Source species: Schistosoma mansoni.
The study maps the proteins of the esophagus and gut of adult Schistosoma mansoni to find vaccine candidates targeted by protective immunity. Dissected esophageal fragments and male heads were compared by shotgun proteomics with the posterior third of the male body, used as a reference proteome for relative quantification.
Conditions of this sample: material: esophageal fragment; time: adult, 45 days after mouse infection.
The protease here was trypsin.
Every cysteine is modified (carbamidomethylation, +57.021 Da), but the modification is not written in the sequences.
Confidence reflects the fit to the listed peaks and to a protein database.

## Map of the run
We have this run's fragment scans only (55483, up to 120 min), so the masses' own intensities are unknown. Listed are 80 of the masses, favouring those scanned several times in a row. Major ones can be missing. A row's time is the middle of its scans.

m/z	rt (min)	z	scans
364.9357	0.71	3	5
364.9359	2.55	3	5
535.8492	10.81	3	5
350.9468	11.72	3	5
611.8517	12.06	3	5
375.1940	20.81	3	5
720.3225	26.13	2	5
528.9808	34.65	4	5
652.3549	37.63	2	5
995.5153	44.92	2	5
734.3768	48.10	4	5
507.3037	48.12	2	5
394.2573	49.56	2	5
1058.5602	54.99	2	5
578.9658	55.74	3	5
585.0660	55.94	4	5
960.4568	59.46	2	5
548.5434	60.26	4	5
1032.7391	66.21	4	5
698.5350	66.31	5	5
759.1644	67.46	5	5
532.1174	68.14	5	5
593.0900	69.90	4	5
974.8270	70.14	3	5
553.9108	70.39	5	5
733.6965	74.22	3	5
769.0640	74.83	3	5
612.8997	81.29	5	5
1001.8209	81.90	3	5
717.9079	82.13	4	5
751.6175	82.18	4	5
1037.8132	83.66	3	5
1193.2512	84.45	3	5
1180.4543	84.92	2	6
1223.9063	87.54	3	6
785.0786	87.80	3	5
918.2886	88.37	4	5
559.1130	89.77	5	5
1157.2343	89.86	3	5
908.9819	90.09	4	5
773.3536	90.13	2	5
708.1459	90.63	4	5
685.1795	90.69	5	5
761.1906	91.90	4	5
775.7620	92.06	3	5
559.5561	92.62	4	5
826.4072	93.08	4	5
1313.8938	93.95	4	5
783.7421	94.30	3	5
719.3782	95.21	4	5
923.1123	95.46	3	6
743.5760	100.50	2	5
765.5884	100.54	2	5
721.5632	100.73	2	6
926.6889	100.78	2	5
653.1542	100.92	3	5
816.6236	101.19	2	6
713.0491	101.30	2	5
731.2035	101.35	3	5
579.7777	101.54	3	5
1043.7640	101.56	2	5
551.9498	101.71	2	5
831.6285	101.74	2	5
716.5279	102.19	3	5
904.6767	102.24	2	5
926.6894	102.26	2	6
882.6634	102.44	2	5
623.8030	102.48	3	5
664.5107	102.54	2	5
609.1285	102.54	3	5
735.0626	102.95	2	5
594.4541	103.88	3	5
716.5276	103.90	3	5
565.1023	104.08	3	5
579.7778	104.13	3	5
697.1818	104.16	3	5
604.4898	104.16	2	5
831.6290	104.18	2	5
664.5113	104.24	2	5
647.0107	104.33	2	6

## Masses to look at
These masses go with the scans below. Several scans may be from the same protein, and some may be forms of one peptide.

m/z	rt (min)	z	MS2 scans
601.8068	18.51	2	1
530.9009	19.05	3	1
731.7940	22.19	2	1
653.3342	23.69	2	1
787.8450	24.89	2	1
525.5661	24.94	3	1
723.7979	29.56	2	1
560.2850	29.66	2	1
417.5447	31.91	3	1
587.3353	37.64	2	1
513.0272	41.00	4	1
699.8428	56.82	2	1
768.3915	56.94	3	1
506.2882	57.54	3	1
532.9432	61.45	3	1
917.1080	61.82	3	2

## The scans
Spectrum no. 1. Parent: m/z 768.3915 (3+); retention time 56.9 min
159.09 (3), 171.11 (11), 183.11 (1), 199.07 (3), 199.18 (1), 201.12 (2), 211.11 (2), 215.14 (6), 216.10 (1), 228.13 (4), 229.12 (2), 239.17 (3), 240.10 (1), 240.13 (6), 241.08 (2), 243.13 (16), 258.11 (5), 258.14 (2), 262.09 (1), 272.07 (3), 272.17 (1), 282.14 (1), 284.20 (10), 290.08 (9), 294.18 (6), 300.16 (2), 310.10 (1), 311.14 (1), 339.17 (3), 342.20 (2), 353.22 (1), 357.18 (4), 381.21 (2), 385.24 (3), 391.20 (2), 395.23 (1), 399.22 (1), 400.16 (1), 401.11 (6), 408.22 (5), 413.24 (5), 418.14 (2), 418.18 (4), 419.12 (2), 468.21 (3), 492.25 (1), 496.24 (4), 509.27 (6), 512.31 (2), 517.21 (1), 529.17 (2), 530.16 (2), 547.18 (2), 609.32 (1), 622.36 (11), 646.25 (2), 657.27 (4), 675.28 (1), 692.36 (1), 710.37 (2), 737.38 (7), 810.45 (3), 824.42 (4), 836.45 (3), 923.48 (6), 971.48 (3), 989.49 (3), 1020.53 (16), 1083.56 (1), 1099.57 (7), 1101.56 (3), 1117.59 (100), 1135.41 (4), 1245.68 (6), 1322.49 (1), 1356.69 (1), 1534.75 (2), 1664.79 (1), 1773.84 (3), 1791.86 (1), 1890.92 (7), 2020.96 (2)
Possible identities:
1) GLLEVQECEKPPSVDLTNFK | 0.99
Protein: non-specific serine/threonine protein kinase (A0A5K4ELN3)
Annotation: 294.18 y(2) +FK, 408.22 y(3) +N, 509.27 y(4) +T, 622.36 y(5) +L, 737.38 y(6) +D, 836.45 y(7) +V, 923.48 y(8) +S, 1020.53 y(9) +P, 1117.59 y(10) +P, 1245.68 y(11) +K, 1534.75 y(13) +CE, 1791.86 y(15) +QE, 1890.92 y(16) +V, 171.11 b(2) +GL, 284.20 b(3) +L, 413.24 b(4) +E, 512.31 b(5) +V, 391.20 y(3)-NH3, 492.25 y(4)-NH3, 1099.57 y(10)-H2O, 1773.84 y(15)-H2O, 395.23 b(4)-H2O, 1664.79 b(15)-NH3, 385.24 a(4), 201.12 internal-EV-CO, 211.11 internal-EV-H2O, 215.14 internal-LT, 216.10 internal-TN, 228.13 internal-VQ, 229.12 internal-EV, 240.10 internal-QE-H2O, 240.13 internal-EK-H2O, 243.13 internal-LE, 258.11 internal-QE, 258.14 internal-EK, 262.09 internal-EC-CO, 272.07 internal-EC-H2O, 282.14 internal-PPS, 290.08 internal-EC, 339.17 internal-EVQ-H2O, 342.20 internal-LEV, 357.18 internal-EVQ, 381.21 internal-PPSV, 400.16 internal-CEK-H2O, 401.11 internal-ECE-H2O, 418.14 internal-QEC, 418.18 internal-CEK, 419.12 internal-ECE, 496.24 internal-PPSVD, 517.21 internal-VQEC, 547.18 internal-QECE, 609.32 internal-PPSVDL

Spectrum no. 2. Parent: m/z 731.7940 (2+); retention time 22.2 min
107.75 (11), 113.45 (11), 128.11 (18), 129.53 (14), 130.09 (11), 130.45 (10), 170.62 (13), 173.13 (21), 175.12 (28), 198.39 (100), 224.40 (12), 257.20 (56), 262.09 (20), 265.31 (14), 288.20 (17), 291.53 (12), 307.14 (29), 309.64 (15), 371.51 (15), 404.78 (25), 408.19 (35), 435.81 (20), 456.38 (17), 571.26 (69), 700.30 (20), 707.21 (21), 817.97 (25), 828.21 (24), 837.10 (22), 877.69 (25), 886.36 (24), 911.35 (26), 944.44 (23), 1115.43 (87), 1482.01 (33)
Possible identities:
1) VTM[Oxidation]NDDAEYTCK | 0.99
Protein: non-specific serine/threonine protein kinase (A0A5K4ELN3)
Annotation: 307.14 y(2) +CK, 408.19 y(3) +T, 571.26 y(4) +Y, 700.30 y(5) +E, 886.36 y(7) +DA, 1115.43 y(9) +ND, 130.09 y(1)-NH3, 173.13 a(2)

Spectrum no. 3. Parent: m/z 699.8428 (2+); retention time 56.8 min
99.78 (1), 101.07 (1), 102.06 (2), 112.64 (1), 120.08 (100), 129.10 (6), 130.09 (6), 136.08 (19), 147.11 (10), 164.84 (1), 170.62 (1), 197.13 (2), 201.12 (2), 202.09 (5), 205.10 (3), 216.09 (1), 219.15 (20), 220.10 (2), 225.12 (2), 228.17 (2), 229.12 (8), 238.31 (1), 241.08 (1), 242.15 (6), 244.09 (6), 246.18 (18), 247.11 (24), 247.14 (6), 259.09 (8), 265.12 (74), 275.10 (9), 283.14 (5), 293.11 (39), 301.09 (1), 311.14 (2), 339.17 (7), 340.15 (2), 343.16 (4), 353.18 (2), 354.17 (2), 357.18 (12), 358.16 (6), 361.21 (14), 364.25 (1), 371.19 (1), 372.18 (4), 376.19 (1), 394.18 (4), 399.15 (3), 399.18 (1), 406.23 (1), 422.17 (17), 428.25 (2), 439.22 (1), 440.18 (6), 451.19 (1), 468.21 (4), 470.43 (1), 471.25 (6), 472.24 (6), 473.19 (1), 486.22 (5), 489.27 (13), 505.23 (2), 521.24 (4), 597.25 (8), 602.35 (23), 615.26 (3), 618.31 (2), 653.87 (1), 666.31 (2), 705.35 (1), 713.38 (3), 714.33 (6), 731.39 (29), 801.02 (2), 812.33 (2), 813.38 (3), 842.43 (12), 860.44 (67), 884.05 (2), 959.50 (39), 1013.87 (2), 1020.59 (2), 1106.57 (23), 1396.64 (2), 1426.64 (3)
Possible identities:
1) EYFVEELQDVK | 0.99
Protein: non-specific serine/threonine protein kinase (A0A5K4ELN3)
Annotation: 147.11 y(1) +K, 246.18 y(2) +V, 361.21 y(3) +D, 489.27 y(4) +Q, 602.35 y(5) +L, 731.39 y(6) +E, 860.44 y(7) +E, 959.50 y(8) +V, 1106.57 y(9) +F, 293.11 b(2) +EY, 440.18 b(3) +F, 129.10 y(1)-H2O, 130.09 y(1)-NH3, 228.17 y(2)-H2O, 471.25 y(4)-H2O, 472.24 y(4)-NH3, 713.38 y(6)-H2O, 842.43 y(7)-H2O, 275.10 b(2)-H2O, 422.17 b(3)-H2O, 521.24 b(4)-H2O, 102.06 a(1), 265.12 a(2), 201.12 internal-VE-CO, 219.15 internal-FV-CO, 229.12 internal-VE, 241.08 internal-EE-H2O, 242.15 internal-LQ, 244.09 internal-QD, 247.14 internal-FV, 259.09 internal-EE, 283.14 internal-YF-CO, 311.14 internal-YF, 340.15 internal-VEE-H2O, 343.16 internal-QDV, 353.18 internal-ELQ-H2O, 354.17 internal-EEL-H2O, 357.18 internal-LQD, 358.16 internal-VEE, 371.19 internal-ELQ, 372.18 internal-EEL, 376.19 internal-FVE, 486.22 internal-ELQD, 505.23 internal-FVEE, 101.07 imm. Q, 120.08 imm. F, 136.08 imm. Y

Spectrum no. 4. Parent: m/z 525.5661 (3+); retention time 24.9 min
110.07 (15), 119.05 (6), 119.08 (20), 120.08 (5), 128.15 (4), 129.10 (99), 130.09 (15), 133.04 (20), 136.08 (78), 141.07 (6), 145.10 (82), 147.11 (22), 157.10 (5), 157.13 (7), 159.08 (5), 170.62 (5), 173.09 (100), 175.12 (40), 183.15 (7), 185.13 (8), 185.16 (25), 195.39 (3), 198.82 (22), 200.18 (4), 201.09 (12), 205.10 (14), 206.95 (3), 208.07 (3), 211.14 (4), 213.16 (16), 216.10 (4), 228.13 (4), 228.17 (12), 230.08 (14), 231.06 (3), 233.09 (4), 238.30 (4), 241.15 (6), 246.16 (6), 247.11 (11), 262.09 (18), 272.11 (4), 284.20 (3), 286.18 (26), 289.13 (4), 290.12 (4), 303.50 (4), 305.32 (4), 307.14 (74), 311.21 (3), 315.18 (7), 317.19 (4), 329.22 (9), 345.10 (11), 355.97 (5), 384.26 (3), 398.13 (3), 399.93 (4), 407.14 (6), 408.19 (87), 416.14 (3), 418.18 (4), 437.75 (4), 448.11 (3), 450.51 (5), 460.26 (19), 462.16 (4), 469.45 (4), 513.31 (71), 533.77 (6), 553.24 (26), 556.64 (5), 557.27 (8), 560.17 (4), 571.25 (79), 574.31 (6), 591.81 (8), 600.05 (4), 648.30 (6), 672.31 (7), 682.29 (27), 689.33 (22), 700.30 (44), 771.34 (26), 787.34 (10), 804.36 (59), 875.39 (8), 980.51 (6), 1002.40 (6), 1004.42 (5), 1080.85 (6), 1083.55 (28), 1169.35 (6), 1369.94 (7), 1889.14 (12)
Against scan 2, the neutral mass is about 112.10 Da heavier. Shared peaks include that scan's y(2), y(3), y(4) and y(5).
Possible identities:
1) KVTMNDDAEYTCK | 0.99
Protein: non-specific serine/threonine protein kinase (A0A5K4ELN3)
Annotation: 147.11 y(1) +K, 307.14 y(2) +C, 408.19 y(3) +T, 571.25 y(4) +Y, 700.30 y(5) +E, 771.34 y(6) +A, 228.17 b(2) +KV, 329.22 b(3) +T, 460.26 b(4) +M, 574.31 b(5) +N, 689.33 b(6) +D, 804.36 b(7) +D, 875.39 b(8) +A, 129.10 y(1)-H2O, 130.09 y(1)-NH3, 289.13 y(2)-H2O, 290.12 y(2)-NH3, 553.24 y(4)-H2O, 682.29 y(5)-H2O, 211.14 b(2)-NH3, 311.21 b(3)-H2O, 557.27 b(5)-NH3, 672.31 b(6)-NH3, 200.18 a(2), 173.09 internal-AE-CO, 201.09 internal-AE, 205.10 internal-TM-CO, 230.08 internal-ND, 231.06 internal-DD, 233.09 internal-TM, 262.09 internal-TC, 345.10 internal-NDD, 416.14 internal-NDDA, 462.16 internal-TMND, 133.04 imm. C(cam), 136.08 imm. Y

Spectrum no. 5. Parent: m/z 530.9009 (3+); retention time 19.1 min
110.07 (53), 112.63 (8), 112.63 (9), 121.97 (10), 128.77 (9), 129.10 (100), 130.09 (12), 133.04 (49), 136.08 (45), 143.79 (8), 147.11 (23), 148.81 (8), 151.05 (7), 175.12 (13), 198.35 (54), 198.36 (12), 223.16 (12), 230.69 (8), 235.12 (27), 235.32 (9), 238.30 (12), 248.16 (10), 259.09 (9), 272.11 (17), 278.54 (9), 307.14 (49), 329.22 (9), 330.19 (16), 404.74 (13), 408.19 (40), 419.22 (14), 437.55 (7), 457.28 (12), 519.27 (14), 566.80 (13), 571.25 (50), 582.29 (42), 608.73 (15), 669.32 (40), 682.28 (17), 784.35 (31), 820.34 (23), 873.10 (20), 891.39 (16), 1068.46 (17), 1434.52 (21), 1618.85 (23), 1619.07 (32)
Relative to scan 4, this peptide measures about 16.00 Da heavier. The peaks in common include that scan's b(3), y(1), y(2), y(3) and y(4). Moved by the same mass: that scan's b(7) to 820.34, b(8) to 891.39.
Possible identities:
1) KVTM[Oxidation]NDDAEYTCK | 0.90
Protein: non-specific serine/threonine protein kinase (A0A5K4ELN3)
Annotation: 147.11 y(1) +K, 307.14 y(2) +C, 408.19 y(3) +T, 571.25 y(4) +Y, 329.22 b(3) +KVT, 820.34 b(7), 891.39 b(8) +A, 129.10 y(1)-H2O, 130.09 y(1)-NH3, 682.28 y(5)-H2O, 133.04 imm. C(cam), 136.08 imm. Y
Likely co-fragmented peptide: HPIGNCQNSYGNTK/3 at m/z 530.58, with 235.12 b(2), 248.16 y(2), 419.22 y(4), 519.27 b(5), 582.29 y(5), 669.32 y(6)

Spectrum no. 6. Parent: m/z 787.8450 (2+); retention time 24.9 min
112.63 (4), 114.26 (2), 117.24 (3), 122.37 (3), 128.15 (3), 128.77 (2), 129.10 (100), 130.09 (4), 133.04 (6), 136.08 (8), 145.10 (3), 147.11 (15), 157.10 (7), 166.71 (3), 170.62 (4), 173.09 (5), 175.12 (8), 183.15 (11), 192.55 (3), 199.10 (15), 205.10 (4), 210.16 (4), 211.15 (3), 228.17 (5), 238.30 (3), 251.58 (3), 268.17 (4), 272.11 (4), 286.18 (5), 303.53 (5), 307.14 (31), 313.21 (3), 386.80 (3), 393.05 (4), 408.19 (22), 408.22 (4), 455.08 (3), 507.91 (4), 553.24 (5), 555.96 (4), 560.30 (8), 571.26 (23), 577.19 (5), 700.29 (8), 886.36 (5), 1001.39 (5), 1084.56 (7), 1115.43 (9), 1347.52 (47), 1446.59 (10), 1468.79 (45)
The same neutral mass as scan 4, at another charge and at about the same time. Shared peaks include that scan's b(2), y(1), y(2), y(3), y(4) and y(5).
Possible identities:
1) KVTMNDDAEYTCK | 0.99
Protein: non-specific serine/threonine protein kinase (A0A5K4ELN3)
Annotation: 147.11 y(1) +K, 307.14 y(2) +C, 408.19 y(3) +T, 571.26 y(4) +Y, 700.29 y(5) +E, 886.36 y(7) +DA, 1001.39 y(8) +D, 1115.43 y(9) +N, 1347.52 y(11) +TM, 1446.59 y(12) +V, 228.17 b(2) +KV, 129.10 y(1)-H2O, 130.09 y(1)-NH3, 553.24 y(4)-H2O, 210.16 b(2)-H2O, 211.15 b(2)-NH3, 133.04 imm. C(cam), 136.08 imm. Y

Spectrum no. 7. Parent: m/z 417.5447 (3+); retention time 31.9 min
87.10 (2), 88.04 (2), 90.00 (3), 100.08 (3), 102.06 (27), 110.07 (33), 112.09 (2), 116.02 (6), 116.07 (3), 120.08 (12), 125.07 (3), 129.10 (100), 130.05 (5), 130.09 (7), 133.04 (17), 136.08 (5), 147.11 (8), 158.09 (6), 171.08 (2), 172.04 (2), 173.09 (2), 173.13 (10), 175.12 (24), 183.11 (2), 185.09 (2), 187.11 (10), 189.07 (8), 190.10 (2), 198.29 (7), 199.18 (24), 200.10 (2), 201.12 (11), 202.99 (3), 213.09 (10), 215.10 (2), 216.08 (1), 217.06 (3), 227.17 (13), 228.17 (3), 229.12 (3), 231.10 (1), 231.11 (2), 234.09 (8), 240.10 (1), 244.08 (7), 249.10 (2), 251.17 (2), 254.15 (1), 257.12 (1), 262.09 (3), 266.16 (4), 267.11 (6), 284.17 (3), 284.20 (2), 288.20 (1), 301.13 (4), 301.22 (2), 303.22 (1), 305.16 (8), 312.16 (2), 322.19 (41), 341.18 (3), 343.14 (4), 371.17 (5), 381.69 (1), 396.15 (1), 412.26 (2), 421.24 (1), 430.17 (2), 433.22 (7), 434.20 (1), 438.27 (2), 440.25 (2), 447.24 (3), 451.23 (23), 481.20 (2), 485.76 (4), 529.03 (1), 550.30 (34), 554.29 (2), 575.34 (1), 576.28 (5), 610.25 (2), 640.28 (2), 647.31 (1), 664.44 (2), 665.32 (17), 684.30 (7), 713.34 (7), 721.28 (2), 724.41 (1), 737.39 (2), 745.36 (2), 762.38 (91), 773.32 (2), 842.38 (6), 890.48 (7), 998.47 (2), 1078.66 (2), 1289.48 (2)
Possible identities:
1) CTVKPDVEFR | 0.99
Protein: non-specific serine/threonine protein kinase (A0A5K4ELN3)
Annotation: 175.12 y(1) +R, 322.19 y(2) +F, 451.23 y(3) +E, 550.30 y(4) +V, 665.32 y(5) +D, 762.38 y(6) +P, 381.69 y(6)²⁺, 890.48 y(7) +K, 262.09 b(2) +CT, 158.09 y(1)-NH3, 305.16 y(2)-NH3, 433.22 y(3)-H2O, 434.20 y(3)-NH3, 647.31 y(5)-H2O, 244.08 b(2)-H2O, 343.14 b(3)-H2O, 684.30 b(6)-NH3, 133.04 a(1), 234.09 a(2), 173.13 internal-TV-CO, 183.11 internal-TV-H2O, 185.09 internal-PD-CO, 187.11 internal-DV-CO, 201.12 internal-TV, 213.09 internal-PD, 215.10 internal-DV, 228.17 internal-VK, 229.12 internal-VE, 312.16 internal-PDV, 341.18 internal-KPD, 440.25 internal-VKPD, 88.04 imm. D, 102.06 imm. E, 112.09 imm. R-NH3, 120.08 imm. F
Likely co-fragmented peptide: LIGQAEDVEHEYHK/4 at m/z 417.71, with 147.11 y(1), 227.17 b(2), 284.17 y(2), 284.20 b(3), 412.26 b(4), 447.24 y(3), 576.28 y(4), 713.34 y(5), 842.38 y(6)

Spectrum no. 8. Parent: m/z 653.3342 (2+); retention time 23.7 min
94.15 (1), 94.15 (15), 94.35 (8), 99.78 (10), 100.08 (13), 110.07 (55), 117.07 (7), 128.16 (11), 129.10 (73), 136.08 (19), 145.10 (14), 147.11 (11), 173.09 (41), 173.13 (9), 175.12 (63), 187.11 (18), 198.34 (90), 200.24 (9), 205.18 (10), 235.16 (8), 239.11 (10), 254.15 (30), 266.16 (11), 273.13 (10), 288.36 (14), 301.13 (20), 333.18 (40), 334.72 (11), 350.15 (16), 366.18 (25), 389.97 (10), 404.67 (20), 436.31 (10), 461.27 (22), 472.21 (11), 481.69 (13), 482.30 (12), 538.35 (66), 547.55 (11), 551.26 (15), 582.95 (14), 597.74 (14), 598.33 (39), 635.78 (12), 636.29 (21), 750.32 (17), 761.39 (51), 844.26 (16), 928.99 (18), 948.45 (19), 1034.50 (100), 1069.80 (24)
Possible identities:
1) ATVSWYHKGEK | 0.99
Protein: non-specific serine/threonine protein kinase (A0A5K4ELN3)
Annotation: 147.11 y(1) +K, 333.18 y(3) +GE, 461.27 y(4) +K, 598.33 y(5) +H, 761.39 y(6) +Y, 1034.50 y(8) +SW, 173.09 b(2) +AT, 129.10 y(1)-H2O, 254.15 b(3)-H2O, 145.10 a(2), 110.07 imm. H, 136.08 imm. Y

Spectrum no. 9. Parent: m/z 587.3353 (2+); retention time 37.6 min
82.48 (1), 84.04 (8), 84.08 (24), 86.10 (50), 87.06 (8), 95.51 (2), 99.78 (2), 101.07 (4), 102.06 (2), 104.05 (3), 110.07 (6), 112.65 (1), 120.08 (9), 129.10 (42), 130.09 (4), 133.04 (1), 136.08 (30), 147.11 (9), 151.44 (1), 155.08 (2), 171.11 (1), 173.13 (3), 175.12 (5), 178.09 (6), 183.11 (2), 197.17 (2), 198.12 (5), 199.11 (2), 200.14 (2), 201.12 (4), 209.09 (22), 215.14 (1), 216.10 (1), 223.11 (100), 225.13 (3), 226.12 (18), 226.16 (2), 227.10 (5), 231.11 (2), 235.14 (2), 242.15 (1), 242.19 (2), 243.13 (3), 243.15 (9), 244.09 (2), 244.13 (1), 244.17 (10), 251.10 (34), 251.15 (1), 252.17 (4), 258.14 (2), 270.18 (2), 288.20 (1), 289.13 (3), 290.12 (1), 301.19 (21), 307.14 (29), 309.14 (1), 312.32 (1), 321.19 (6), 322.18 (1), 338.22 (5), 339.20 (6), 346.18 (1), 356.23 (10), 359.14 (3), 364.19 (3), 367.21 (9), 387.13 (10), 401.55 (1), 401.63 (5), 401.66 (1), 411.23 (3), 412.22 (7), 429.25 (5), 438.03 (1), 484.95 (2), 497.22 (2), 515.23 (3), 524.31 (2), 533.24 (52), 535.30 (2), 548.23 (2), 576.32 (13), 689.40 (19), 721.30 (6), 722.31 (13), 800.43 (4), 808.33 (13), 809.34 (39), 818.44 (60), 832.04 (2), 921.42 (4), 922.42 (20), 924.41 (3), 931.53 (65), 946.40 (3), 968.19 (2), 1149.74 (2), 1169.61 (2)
Possible identities:
1) NKLEIFQGPK | 0.99
Protein: non-specific serine/threonine protein kinase (A0A5K4ELN3)
Annotation: 147.11 y(1) +K, 244.17 y(2) +P, 301.19 y(3) +G, 429.25 y(4) +Q, 576.32 y(5) +F, 689.40 y(6) +I, 818.44 y(7) +E, 931.53 y(8) +L, 243.15 b(2) +NK, 356.23 b(3) +L, 129.10 y(1)-H2O, 130.09 y(1)-NH3, 226.16 y(2)-H2O, 411.23 y(4)-H2O, 412.22 y(4)-NH3, 800.43 y(7)-H2O, 225.13 b(2)-H2O, 226.12 b(2)-NH3, 338.22 b(3)-H2O, 339.20 b(3)-NH3, 87.06 a(1), 84.04 imm. E-H2O, 84.08 imm. K-NH3, 86.10 imm. L/I, 101.07 imm. Q, 102.06 imm. E, 120.08 imm. F
Likely co-fragmented peptide: SYLSGMPECK/2 at m/z 586.26, with 251.10 b(2), 307.14 y(2), 364.19 b(3), 533.24 y(4), 721.30 y(6), 808.33 y(7), 921.42 y(8)

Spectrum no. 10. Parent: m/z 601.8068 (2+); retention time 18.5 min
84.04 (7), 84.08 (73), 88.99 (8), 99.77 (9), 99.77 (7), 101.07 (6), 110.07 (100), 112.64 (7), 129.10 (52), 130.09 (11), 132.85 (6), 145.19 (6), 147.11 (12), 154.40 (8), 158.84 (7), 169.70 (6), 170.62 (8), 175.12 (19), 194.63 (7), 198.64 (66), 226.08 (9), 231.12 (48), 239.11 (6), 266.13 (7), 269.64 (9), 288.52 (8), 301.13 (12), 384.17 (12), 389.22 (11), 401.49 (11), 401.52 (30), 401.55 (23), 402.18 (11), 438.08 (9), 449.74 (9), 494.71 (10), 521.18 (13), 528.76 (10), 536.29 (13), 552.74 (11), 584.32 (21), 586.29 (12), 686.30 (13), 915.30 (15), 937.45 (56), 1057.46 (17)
Possible identities:
1) KHTYHFNQK | 0.60
Protein: non-specific serine/threonine protein kinase (A0A5K4ELN3), if the peptide is right
Annotation: 147.11 y(1) +K, 389.22 y(3) +NQ, 536.29 y(4) +F, 937.45 y(7) +TYH, 528.76 b(8)²⁺, 129.10 y(1)-H2O, 130.09 y(1)-NH3, 84.04 imm. Q-NH3, 84.08 imm. K-NH3, 101.07 imm. Q, 110.07 imm. H

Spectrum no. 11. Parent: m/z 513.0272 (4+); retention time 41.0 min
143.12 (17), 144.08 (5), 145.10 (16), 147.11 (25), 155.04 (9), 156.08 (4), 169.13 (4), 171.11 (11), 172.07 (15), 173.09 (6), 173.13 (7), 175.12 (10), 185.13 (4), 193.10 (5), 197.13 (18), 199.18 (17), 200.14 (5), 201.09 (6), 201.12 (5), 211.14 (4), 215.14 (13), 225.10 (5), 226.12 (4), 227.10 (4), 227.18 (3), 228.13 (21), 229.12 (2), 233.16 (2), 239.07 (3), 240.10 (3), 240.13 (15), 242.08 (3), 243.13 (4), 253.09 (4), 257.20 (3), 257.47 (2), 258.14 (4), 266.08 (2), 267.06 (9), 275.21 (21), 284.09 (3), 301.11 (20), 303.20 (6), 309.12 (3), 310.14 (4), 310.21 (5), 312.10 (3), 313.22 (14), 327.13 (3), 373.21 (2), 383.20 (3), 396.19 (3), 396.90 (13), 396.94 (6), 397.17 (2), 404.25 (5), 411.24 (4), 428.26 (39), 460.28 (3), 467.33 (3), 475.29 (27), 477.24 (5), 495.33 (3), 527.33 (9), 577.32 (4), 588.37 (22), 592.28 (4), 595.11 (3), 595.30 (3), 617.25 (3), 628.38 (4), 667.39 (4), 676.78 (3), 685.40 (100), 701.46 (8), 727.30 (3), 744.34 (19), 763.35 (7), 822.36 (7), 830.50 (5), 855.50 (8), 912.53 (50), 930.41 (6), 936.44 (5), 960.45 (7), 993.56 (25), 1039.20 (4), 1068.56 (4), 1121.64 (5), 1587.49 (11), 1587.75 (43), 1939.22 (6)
Possible identities:
1) NGELITANDKYEILAEKK | 0.99
Protein: non-specific serine/threonine protein kinase (A0A5K4ELN3)
Annotation: 147.11 y(1) +K, 275.21 y(2) +K, 404.25 y(3) +E, 475.29 y(4) +A, 588.37 y(5) +L, 701.46 y(6) +I, 830.50 y(7) +E, 993.56 y(8) +Y, 172.07 b(2) +NG, 301.11 b(3) +E, 257.20 y(2)-H2O, 155.04 b(2)-NH3, 284.09 b(3)-NH3, 396.19 b(4)-H2O, 397.17 b(4)-NH3, 144.08 a(2)

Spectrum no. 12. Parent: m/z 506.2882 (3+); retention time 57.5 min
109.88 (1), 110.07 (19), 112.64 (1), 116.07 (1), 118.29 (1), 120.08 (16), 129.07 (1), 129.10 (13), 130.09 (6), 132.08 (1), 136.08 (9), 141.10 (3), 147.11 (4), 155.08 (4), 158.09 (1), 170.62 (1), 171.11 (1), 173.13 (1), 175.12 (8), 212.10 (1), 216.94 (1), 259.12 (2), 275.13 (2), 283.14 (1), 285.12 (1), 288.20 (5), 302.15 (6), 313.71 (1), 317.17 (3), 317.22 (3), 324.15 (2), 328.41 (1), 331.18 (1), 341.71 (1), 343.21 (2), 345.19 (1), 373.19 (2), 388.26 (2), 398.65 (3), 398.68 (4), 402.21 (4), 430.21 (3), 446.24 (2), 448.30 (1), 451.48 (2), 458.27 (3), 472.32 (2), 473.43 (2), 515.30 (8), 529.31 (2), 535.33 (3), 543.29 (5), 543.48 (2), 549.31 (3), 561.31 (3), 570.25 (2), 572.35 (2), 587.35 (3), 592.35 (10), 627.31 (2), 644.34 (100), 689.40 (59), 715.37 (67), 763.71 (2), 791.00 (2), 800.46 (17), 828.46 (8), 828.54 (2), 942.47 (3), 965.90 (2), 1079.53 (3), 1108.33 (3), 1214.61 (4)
Possible identities:
1) RTSLADAIPGFAGLK | 0.99
Protein: non-specific serine/threonine protein kinase (A0A5K4ELN3)
Annotation: 147.11 y(1) +K, 317.22 y(3) +GL, 388.26 y(4) +A, 535.33 y(5) +F, 592.35 y(6) +G, 689.40 y(7) +P, 345.19 b(3) +RTS, 458.27 b(4) +L, 529.31 b(5) +A, 644.34 b(6) +D, 715.37 b(7) +A, 828.46 b(8) +I, 129.10 y(1)-H2O, 130.09 y(1)-NH3, 627.31 b(6)-NH3, 800.46 a(8), 129.07 internal-AG, 155.08 internal-PG, 171.11 internal-GL, 302.15 internal-PGF, 373.19 internal-PGFA, 430.21 internal-PGFAG, 543.29 internal-PGFAGL, 120.08 imm. F

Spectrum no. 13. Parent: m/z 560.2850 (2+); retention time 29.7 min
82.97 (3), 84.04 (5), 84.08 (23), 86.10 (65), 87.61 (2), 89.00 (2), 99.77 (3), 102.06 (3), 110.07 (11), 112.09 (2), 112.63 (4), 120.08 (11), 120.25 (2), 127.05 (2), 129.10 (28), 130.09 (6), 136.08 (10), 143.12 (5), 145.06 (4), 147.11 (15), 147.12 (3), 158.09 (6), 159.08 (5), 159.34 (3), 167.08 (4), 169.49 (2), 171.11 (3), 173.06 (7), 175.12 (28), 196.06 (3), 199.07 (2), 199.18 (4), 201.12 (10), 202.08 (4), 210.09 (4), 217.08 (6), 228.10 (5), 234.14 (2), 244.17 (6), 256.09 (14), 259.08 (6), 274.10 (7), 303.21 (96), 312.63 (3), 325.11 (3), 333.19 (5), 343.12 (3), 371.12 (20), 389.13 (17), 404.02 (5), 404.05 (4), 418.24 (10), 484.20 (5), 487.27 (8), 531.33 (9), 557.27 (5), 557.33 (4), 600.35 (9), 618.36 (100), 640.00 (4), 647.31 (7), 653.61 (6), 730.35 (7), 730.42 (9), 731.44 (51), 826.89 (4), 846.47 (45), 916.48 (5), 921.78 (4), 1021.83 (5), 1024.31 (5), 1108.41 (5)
Possible identities:
1) N[Deamidated]GTDLSLDKR | 0.99
Protein: non-specific serine/threonine protein kinase (A0A5K4ELN3)
Annotation: 175.12 y(1) +R, 303.21 y(2) +K, 418.24 y(3) +D, 531.33 y(4) +L, 618.36 y(5) +S, 731.44 y(6) +L, 846.47 y(7) +D, 173.06 b(2) +N[Deamidated]G, 274.10 b(3) +T, 389.13 b(4) +D, 158.09 y(1)-NH3, 600.35 y(5)-H2O, 256.09 b(3)-H2O, 371.12 b(4)-H2O, 484.20 b(5)-H2O, 145.06 a(2), 159.08 internal-GT, 199.07 internal-TD-H2O, 201.12 internal-LS, 217.08 internal-TD, 84.08 imm. K-NH3, 86.10 imm. L/I, 112.09 imm. R-NH3

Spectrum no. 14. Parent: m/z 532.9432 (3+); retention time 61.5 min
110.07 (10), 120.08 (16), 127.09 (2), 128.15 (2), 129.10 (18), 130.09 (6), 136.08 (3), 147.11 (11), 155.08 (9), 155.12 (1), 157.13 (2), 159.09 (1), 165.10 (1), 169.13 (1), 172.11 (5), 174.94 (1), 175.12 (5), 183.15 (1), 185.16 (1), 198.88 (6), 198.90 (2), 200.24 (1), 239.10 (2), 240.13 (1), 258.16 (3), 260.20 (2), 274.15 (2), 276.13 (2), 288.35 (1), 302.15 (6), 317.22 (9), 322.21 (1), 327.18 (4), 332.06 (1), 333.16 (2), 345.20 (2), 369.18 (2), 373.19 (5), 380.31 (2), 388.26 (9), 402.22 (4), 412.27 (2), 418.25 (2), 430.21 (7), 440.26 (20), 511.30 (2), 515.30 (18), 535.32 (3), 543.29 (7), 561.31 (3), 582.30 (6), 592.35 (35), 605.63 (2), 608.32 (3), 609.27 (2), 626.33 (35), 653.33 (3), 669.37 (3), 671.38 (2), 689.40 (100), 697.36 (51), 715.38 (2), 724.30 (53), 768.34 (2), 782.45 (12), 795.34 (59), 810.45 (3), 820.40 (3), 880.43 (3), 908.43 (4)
Relative to scan 12, this peptide measures about 79.97 Da heavier. Recurring here: scan 12's y(1), y(3), y(4), y(5), y(6) and y(7). Shifted by that mass: scan 12's b(5) to 609.27, b(6) to 724.30, b(7) to 795.34, b(8) to 908.43.
Possible identities:
1) RTS[Phospho]LADAIPGFAGLK | 0.95
Protein: non-specific serine/threonine protein kinase (A0A5K4ELN3)
Annotation: 147.11 y(1) +K, 260.20 y(2) +L, 317.22 y(3) +G, 388.26 y(4) +A, 535.32 y(5) +F, 592.35 y(6) +G, 689.40 y(7) +P, 345.20 y(7)²⁺, 258.16 b(2) +RT, 609.27 b(5) +S[Phospho]LA, 724.30 b(6) +D, 795.34 b(7) +A, 908.43 b(8) +I, 129.10 y(1)-H2O, 130.09 y(1)-NH3, 327.18 b(3)-H3PO4, 440.26 b(4)-H3PO4, 511.30 b(5)-H3PO4, 626.33 b(6)-H3PO4, 697.36 b(7)-H3PO4, 810.45 b(8)-H3PO4, 880.43 a(8), 127.09 internal-PG-CO, 155.08 internal-PG, 276.13 internal-GFA, 302.15 internal-PGF, 333.16 internal-GFAG, 373.19 internal-PGFA, 430.21 internal-PGFAG, 543.29 internal-PGFAGL, 120.08 imm. F

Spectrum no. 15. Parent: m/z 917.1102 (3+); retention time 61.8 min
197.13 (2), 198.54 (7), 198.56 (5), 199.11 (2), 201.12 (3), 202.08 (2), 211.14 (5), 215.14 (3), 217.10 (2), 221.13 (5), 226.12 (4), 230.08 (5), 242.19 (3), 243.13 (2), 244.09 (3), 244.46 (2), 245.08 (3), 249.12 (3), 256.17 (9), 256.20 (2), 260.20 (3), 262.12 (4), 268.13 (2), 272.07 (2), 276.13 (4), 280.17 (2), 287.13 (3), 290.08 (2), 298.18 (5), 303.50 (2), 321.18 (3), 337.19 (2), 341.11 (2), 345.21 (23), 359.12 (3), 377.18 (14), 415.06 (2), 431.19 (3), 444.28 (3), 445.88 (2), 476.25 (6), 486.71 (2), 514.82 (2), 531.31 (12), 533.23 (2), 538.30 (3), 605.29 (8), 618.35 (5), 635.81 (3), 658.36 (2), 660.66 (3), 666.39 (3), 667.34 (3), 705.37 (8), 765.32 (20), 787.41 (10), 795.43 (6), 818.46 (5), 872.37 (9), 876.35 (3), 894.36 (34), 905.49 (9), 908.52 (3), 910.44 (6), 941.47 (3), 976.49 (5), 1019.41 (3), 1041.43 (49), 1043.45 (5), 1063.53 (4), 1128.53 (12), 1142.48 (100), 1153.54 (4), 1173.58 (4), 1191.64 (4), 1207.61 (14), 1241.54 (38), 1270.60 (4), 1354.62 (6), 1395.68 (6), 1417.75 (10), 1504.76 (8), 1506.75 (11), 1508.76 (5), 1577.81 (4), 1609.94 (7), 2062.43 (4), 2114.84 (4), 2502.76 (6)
Possible identities:
1) ELKPQQALENDELVTFECEVSDR | 0.90
Protein: non-specific serine/threonine protein kinase (A0A5K4ELN3)
Annotation: 377.18 y(3) +SDR, 476.25 y(4) +V, 605.29 y(5) +E, 765.32 y(6) +C, 894.36 y(7) +E, 1041.43 y(8) +F, 1142.48 y(9) +T, 1241.54 y(10) +V, 1354.62 y(11) +L, 243.13 b(2) +EL, 795.43 b(7), 908.52 b(8) +L, 1395.68 b(12), 1508.76 b(13) +L, 876.35 y(7)-H2O, 1128.53 b(19)-H2O²⁺, 215.14 a(2), 201.12 internal-VT, 202.08 internal-ND-CO, 221.13 internal-TF-CO, 226.12 internal-PQ, 230.08 internal-ND, 242.19 internal-LK, 244.09 internal-EN, 245.08 internal-DE, 249.12 internal-TF, 272.07 internal-EC-H2O, 290.08 internal-EC, 341.11 internal-END-H2O, 359.12 internal-END, 667.34 internal-PQQALE

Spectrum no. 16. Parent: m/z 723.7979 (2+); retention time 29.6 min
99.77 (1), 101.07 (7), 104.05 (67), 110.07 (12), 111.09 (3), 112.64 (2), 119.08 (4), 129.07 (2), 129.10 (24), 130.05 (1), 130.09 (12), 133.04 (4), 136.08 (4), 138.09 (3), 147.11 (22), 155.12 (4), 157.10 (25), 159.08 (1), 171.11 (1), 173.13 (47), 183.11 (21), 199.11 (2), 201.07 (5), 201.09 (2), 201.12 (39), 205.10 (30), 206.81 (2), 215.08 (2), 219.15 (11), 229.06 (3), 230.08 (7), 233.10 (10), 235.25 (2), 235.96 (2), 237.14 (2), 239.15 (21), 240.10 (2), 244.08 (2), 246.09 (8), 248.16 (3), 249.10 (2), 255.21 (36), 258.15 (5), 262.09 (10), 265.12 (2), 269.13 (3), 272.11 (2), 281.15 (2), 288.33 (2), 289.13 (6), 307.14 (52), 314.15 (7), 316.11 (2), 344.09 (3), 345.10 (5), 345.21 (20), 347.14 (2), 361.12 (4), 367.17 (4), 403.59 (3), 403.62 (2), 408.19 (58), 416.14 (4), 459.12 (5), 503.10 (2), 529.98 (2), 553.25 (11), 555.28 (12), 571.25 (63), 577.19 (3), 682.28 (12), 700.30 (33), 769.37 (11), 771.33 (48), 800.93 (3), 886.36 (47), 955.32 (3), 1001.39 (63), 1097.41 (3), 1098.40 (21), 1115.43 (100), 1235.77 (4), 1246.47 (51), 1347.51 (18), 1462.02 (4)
Compared with scan 2, the neutral mass is about 15.99 Da lighter. Shared peaks include that scan's y(2), y(3), y(4), y(5), y(7) and y(9).
Possible identities:
1) VTMNDDAEYTCK | 0.99
Protein: non-specific serine/threonine protein kinase (A0A5K4ELN3)
Annotation: 147.11 y(1) +K, 307.14 y(2) +C, 408.19 y(3) +T, 571.25 y(4) +Y, 700.30 y(5) +E, 771.33 y(6) +A, 886.36 y(7) +D, 1001.39 y(8) +D, 1115.43 y(9) +N, 1246.47 y(10) +M, 1347.51 y(11) +T, 201.12 b(2) +VT, 129.10 y(1)-H2O, 130.09 y(1)-NH3, 289.13 y(2)-H2O, 553.25 y(4)-H2O, 682.28 y(5)-H2O, 1097.41 y(9)-H2O, 1098.40 y(9)-NH3, 183.11 b(2)-H2O, 314.15 b(3)-H2O, 173.13 a(2), 201.09 internal-AE, 205.10 internal-TM-CO, 215.08 internal-TM-H2O, 230.08 internal-ND, 233.10 internal-TM, 244.08 internal-TC-H2O, 246.09 internal-MN, 262.09 internal-TC, 265.12 internal-YT, 316.11 internal-DAE, 345.10 internal-NDD, 347.14 internal-TMN, 361.12 internal-MND, 416.14 internal-NDDA, 104.05 imm. M, 133.04 imm. C(cam), 136.08 imm. Y

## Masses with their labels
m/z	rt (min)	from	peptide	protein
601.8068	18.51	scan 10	KHTYHFNQK (uncertain)	non-specific serine/threonine protein kinase (A0A5K4ELN3), if the peptide is right
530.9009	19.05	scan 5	KVTM[Oxidation]NDDAEYTCK	non-specific serine/threonine protein kinase (A0A5K4ELN3)
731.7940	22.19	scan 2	VTM[Oxidation]NDDAEYTCK	non-specific serine/threonine protein kinase (A0A5K4ELN3)
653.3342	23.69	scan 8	ATVSWYHKGEK	non-specific serine/threonine protein kinase (A0A5K4ELN3)
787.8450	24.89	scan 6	KVTMNDDAEYTCK	non-specific serine/threonine protein kinase (A0A5K4ELN3)
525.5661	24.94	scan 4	KVTMNDDAEYTCK	non-specific serine/threonine protein kinase (A0A5K4ELN3)
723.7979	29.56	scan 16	VTMNDDAEYTCK	non-specific serine/threonine protein kinase (A0A5K4ELN3)
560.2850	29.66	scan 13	N[Deamidated]GTDLSLDKR	non-specific serine/threonine protein kinase (A0A5K4ELN3)
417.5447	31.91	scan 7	CTVKPDVEFR	non-specific serine/threonine protein kinase (A0A5K4ELN3)
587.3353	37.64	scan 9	NKLEIFQGPK	non-specific serine/threonine protein kinase (A0A5K4ELN3)
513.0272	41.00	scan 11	NGELITANDKYEILAEKK	non-specific serine/threonine protein kinase (A0A5K4ELN3)
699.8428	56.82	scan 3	EYFVEELQDVK	non-specific serine/threonine protein kinase (A0A5K4ELN3)
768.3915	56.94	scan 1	GLLEVQECEKPPSVDLTNFK	non-specific serine/threonine protein kinase (A0A5K4ELN3)
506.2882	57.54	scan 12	RTSLADAIPGFAGLK	non-specific serine/threonine protein kinase (A0A5K4ELN3)
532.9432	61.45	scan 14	RTS[Phospho]LADAIPGFAGLK	non-specific serine/threonine protein kinase (A0A5K4ELN3)
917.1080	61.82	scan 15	ELKPQQALENDELVTFECEVSDR	non-specific serine/threonine protein kinase (A0A5K4ELN3)

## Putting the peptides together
- Scans 1, 2, 3, 4, 5, 6, 7, 8, 9, 11, 12, 13, 14, 15 and 16: 11 peptides of non-specific serine/threonine protein kinase (A0A5K4ELN3). These scans cover residues 449-458, 575-589, 599-609, 635-644, 720-730, 787-809, 818-835, 844-856, 866-875 and 953-972 of its 6393 residues. Scan 10 may belong here too.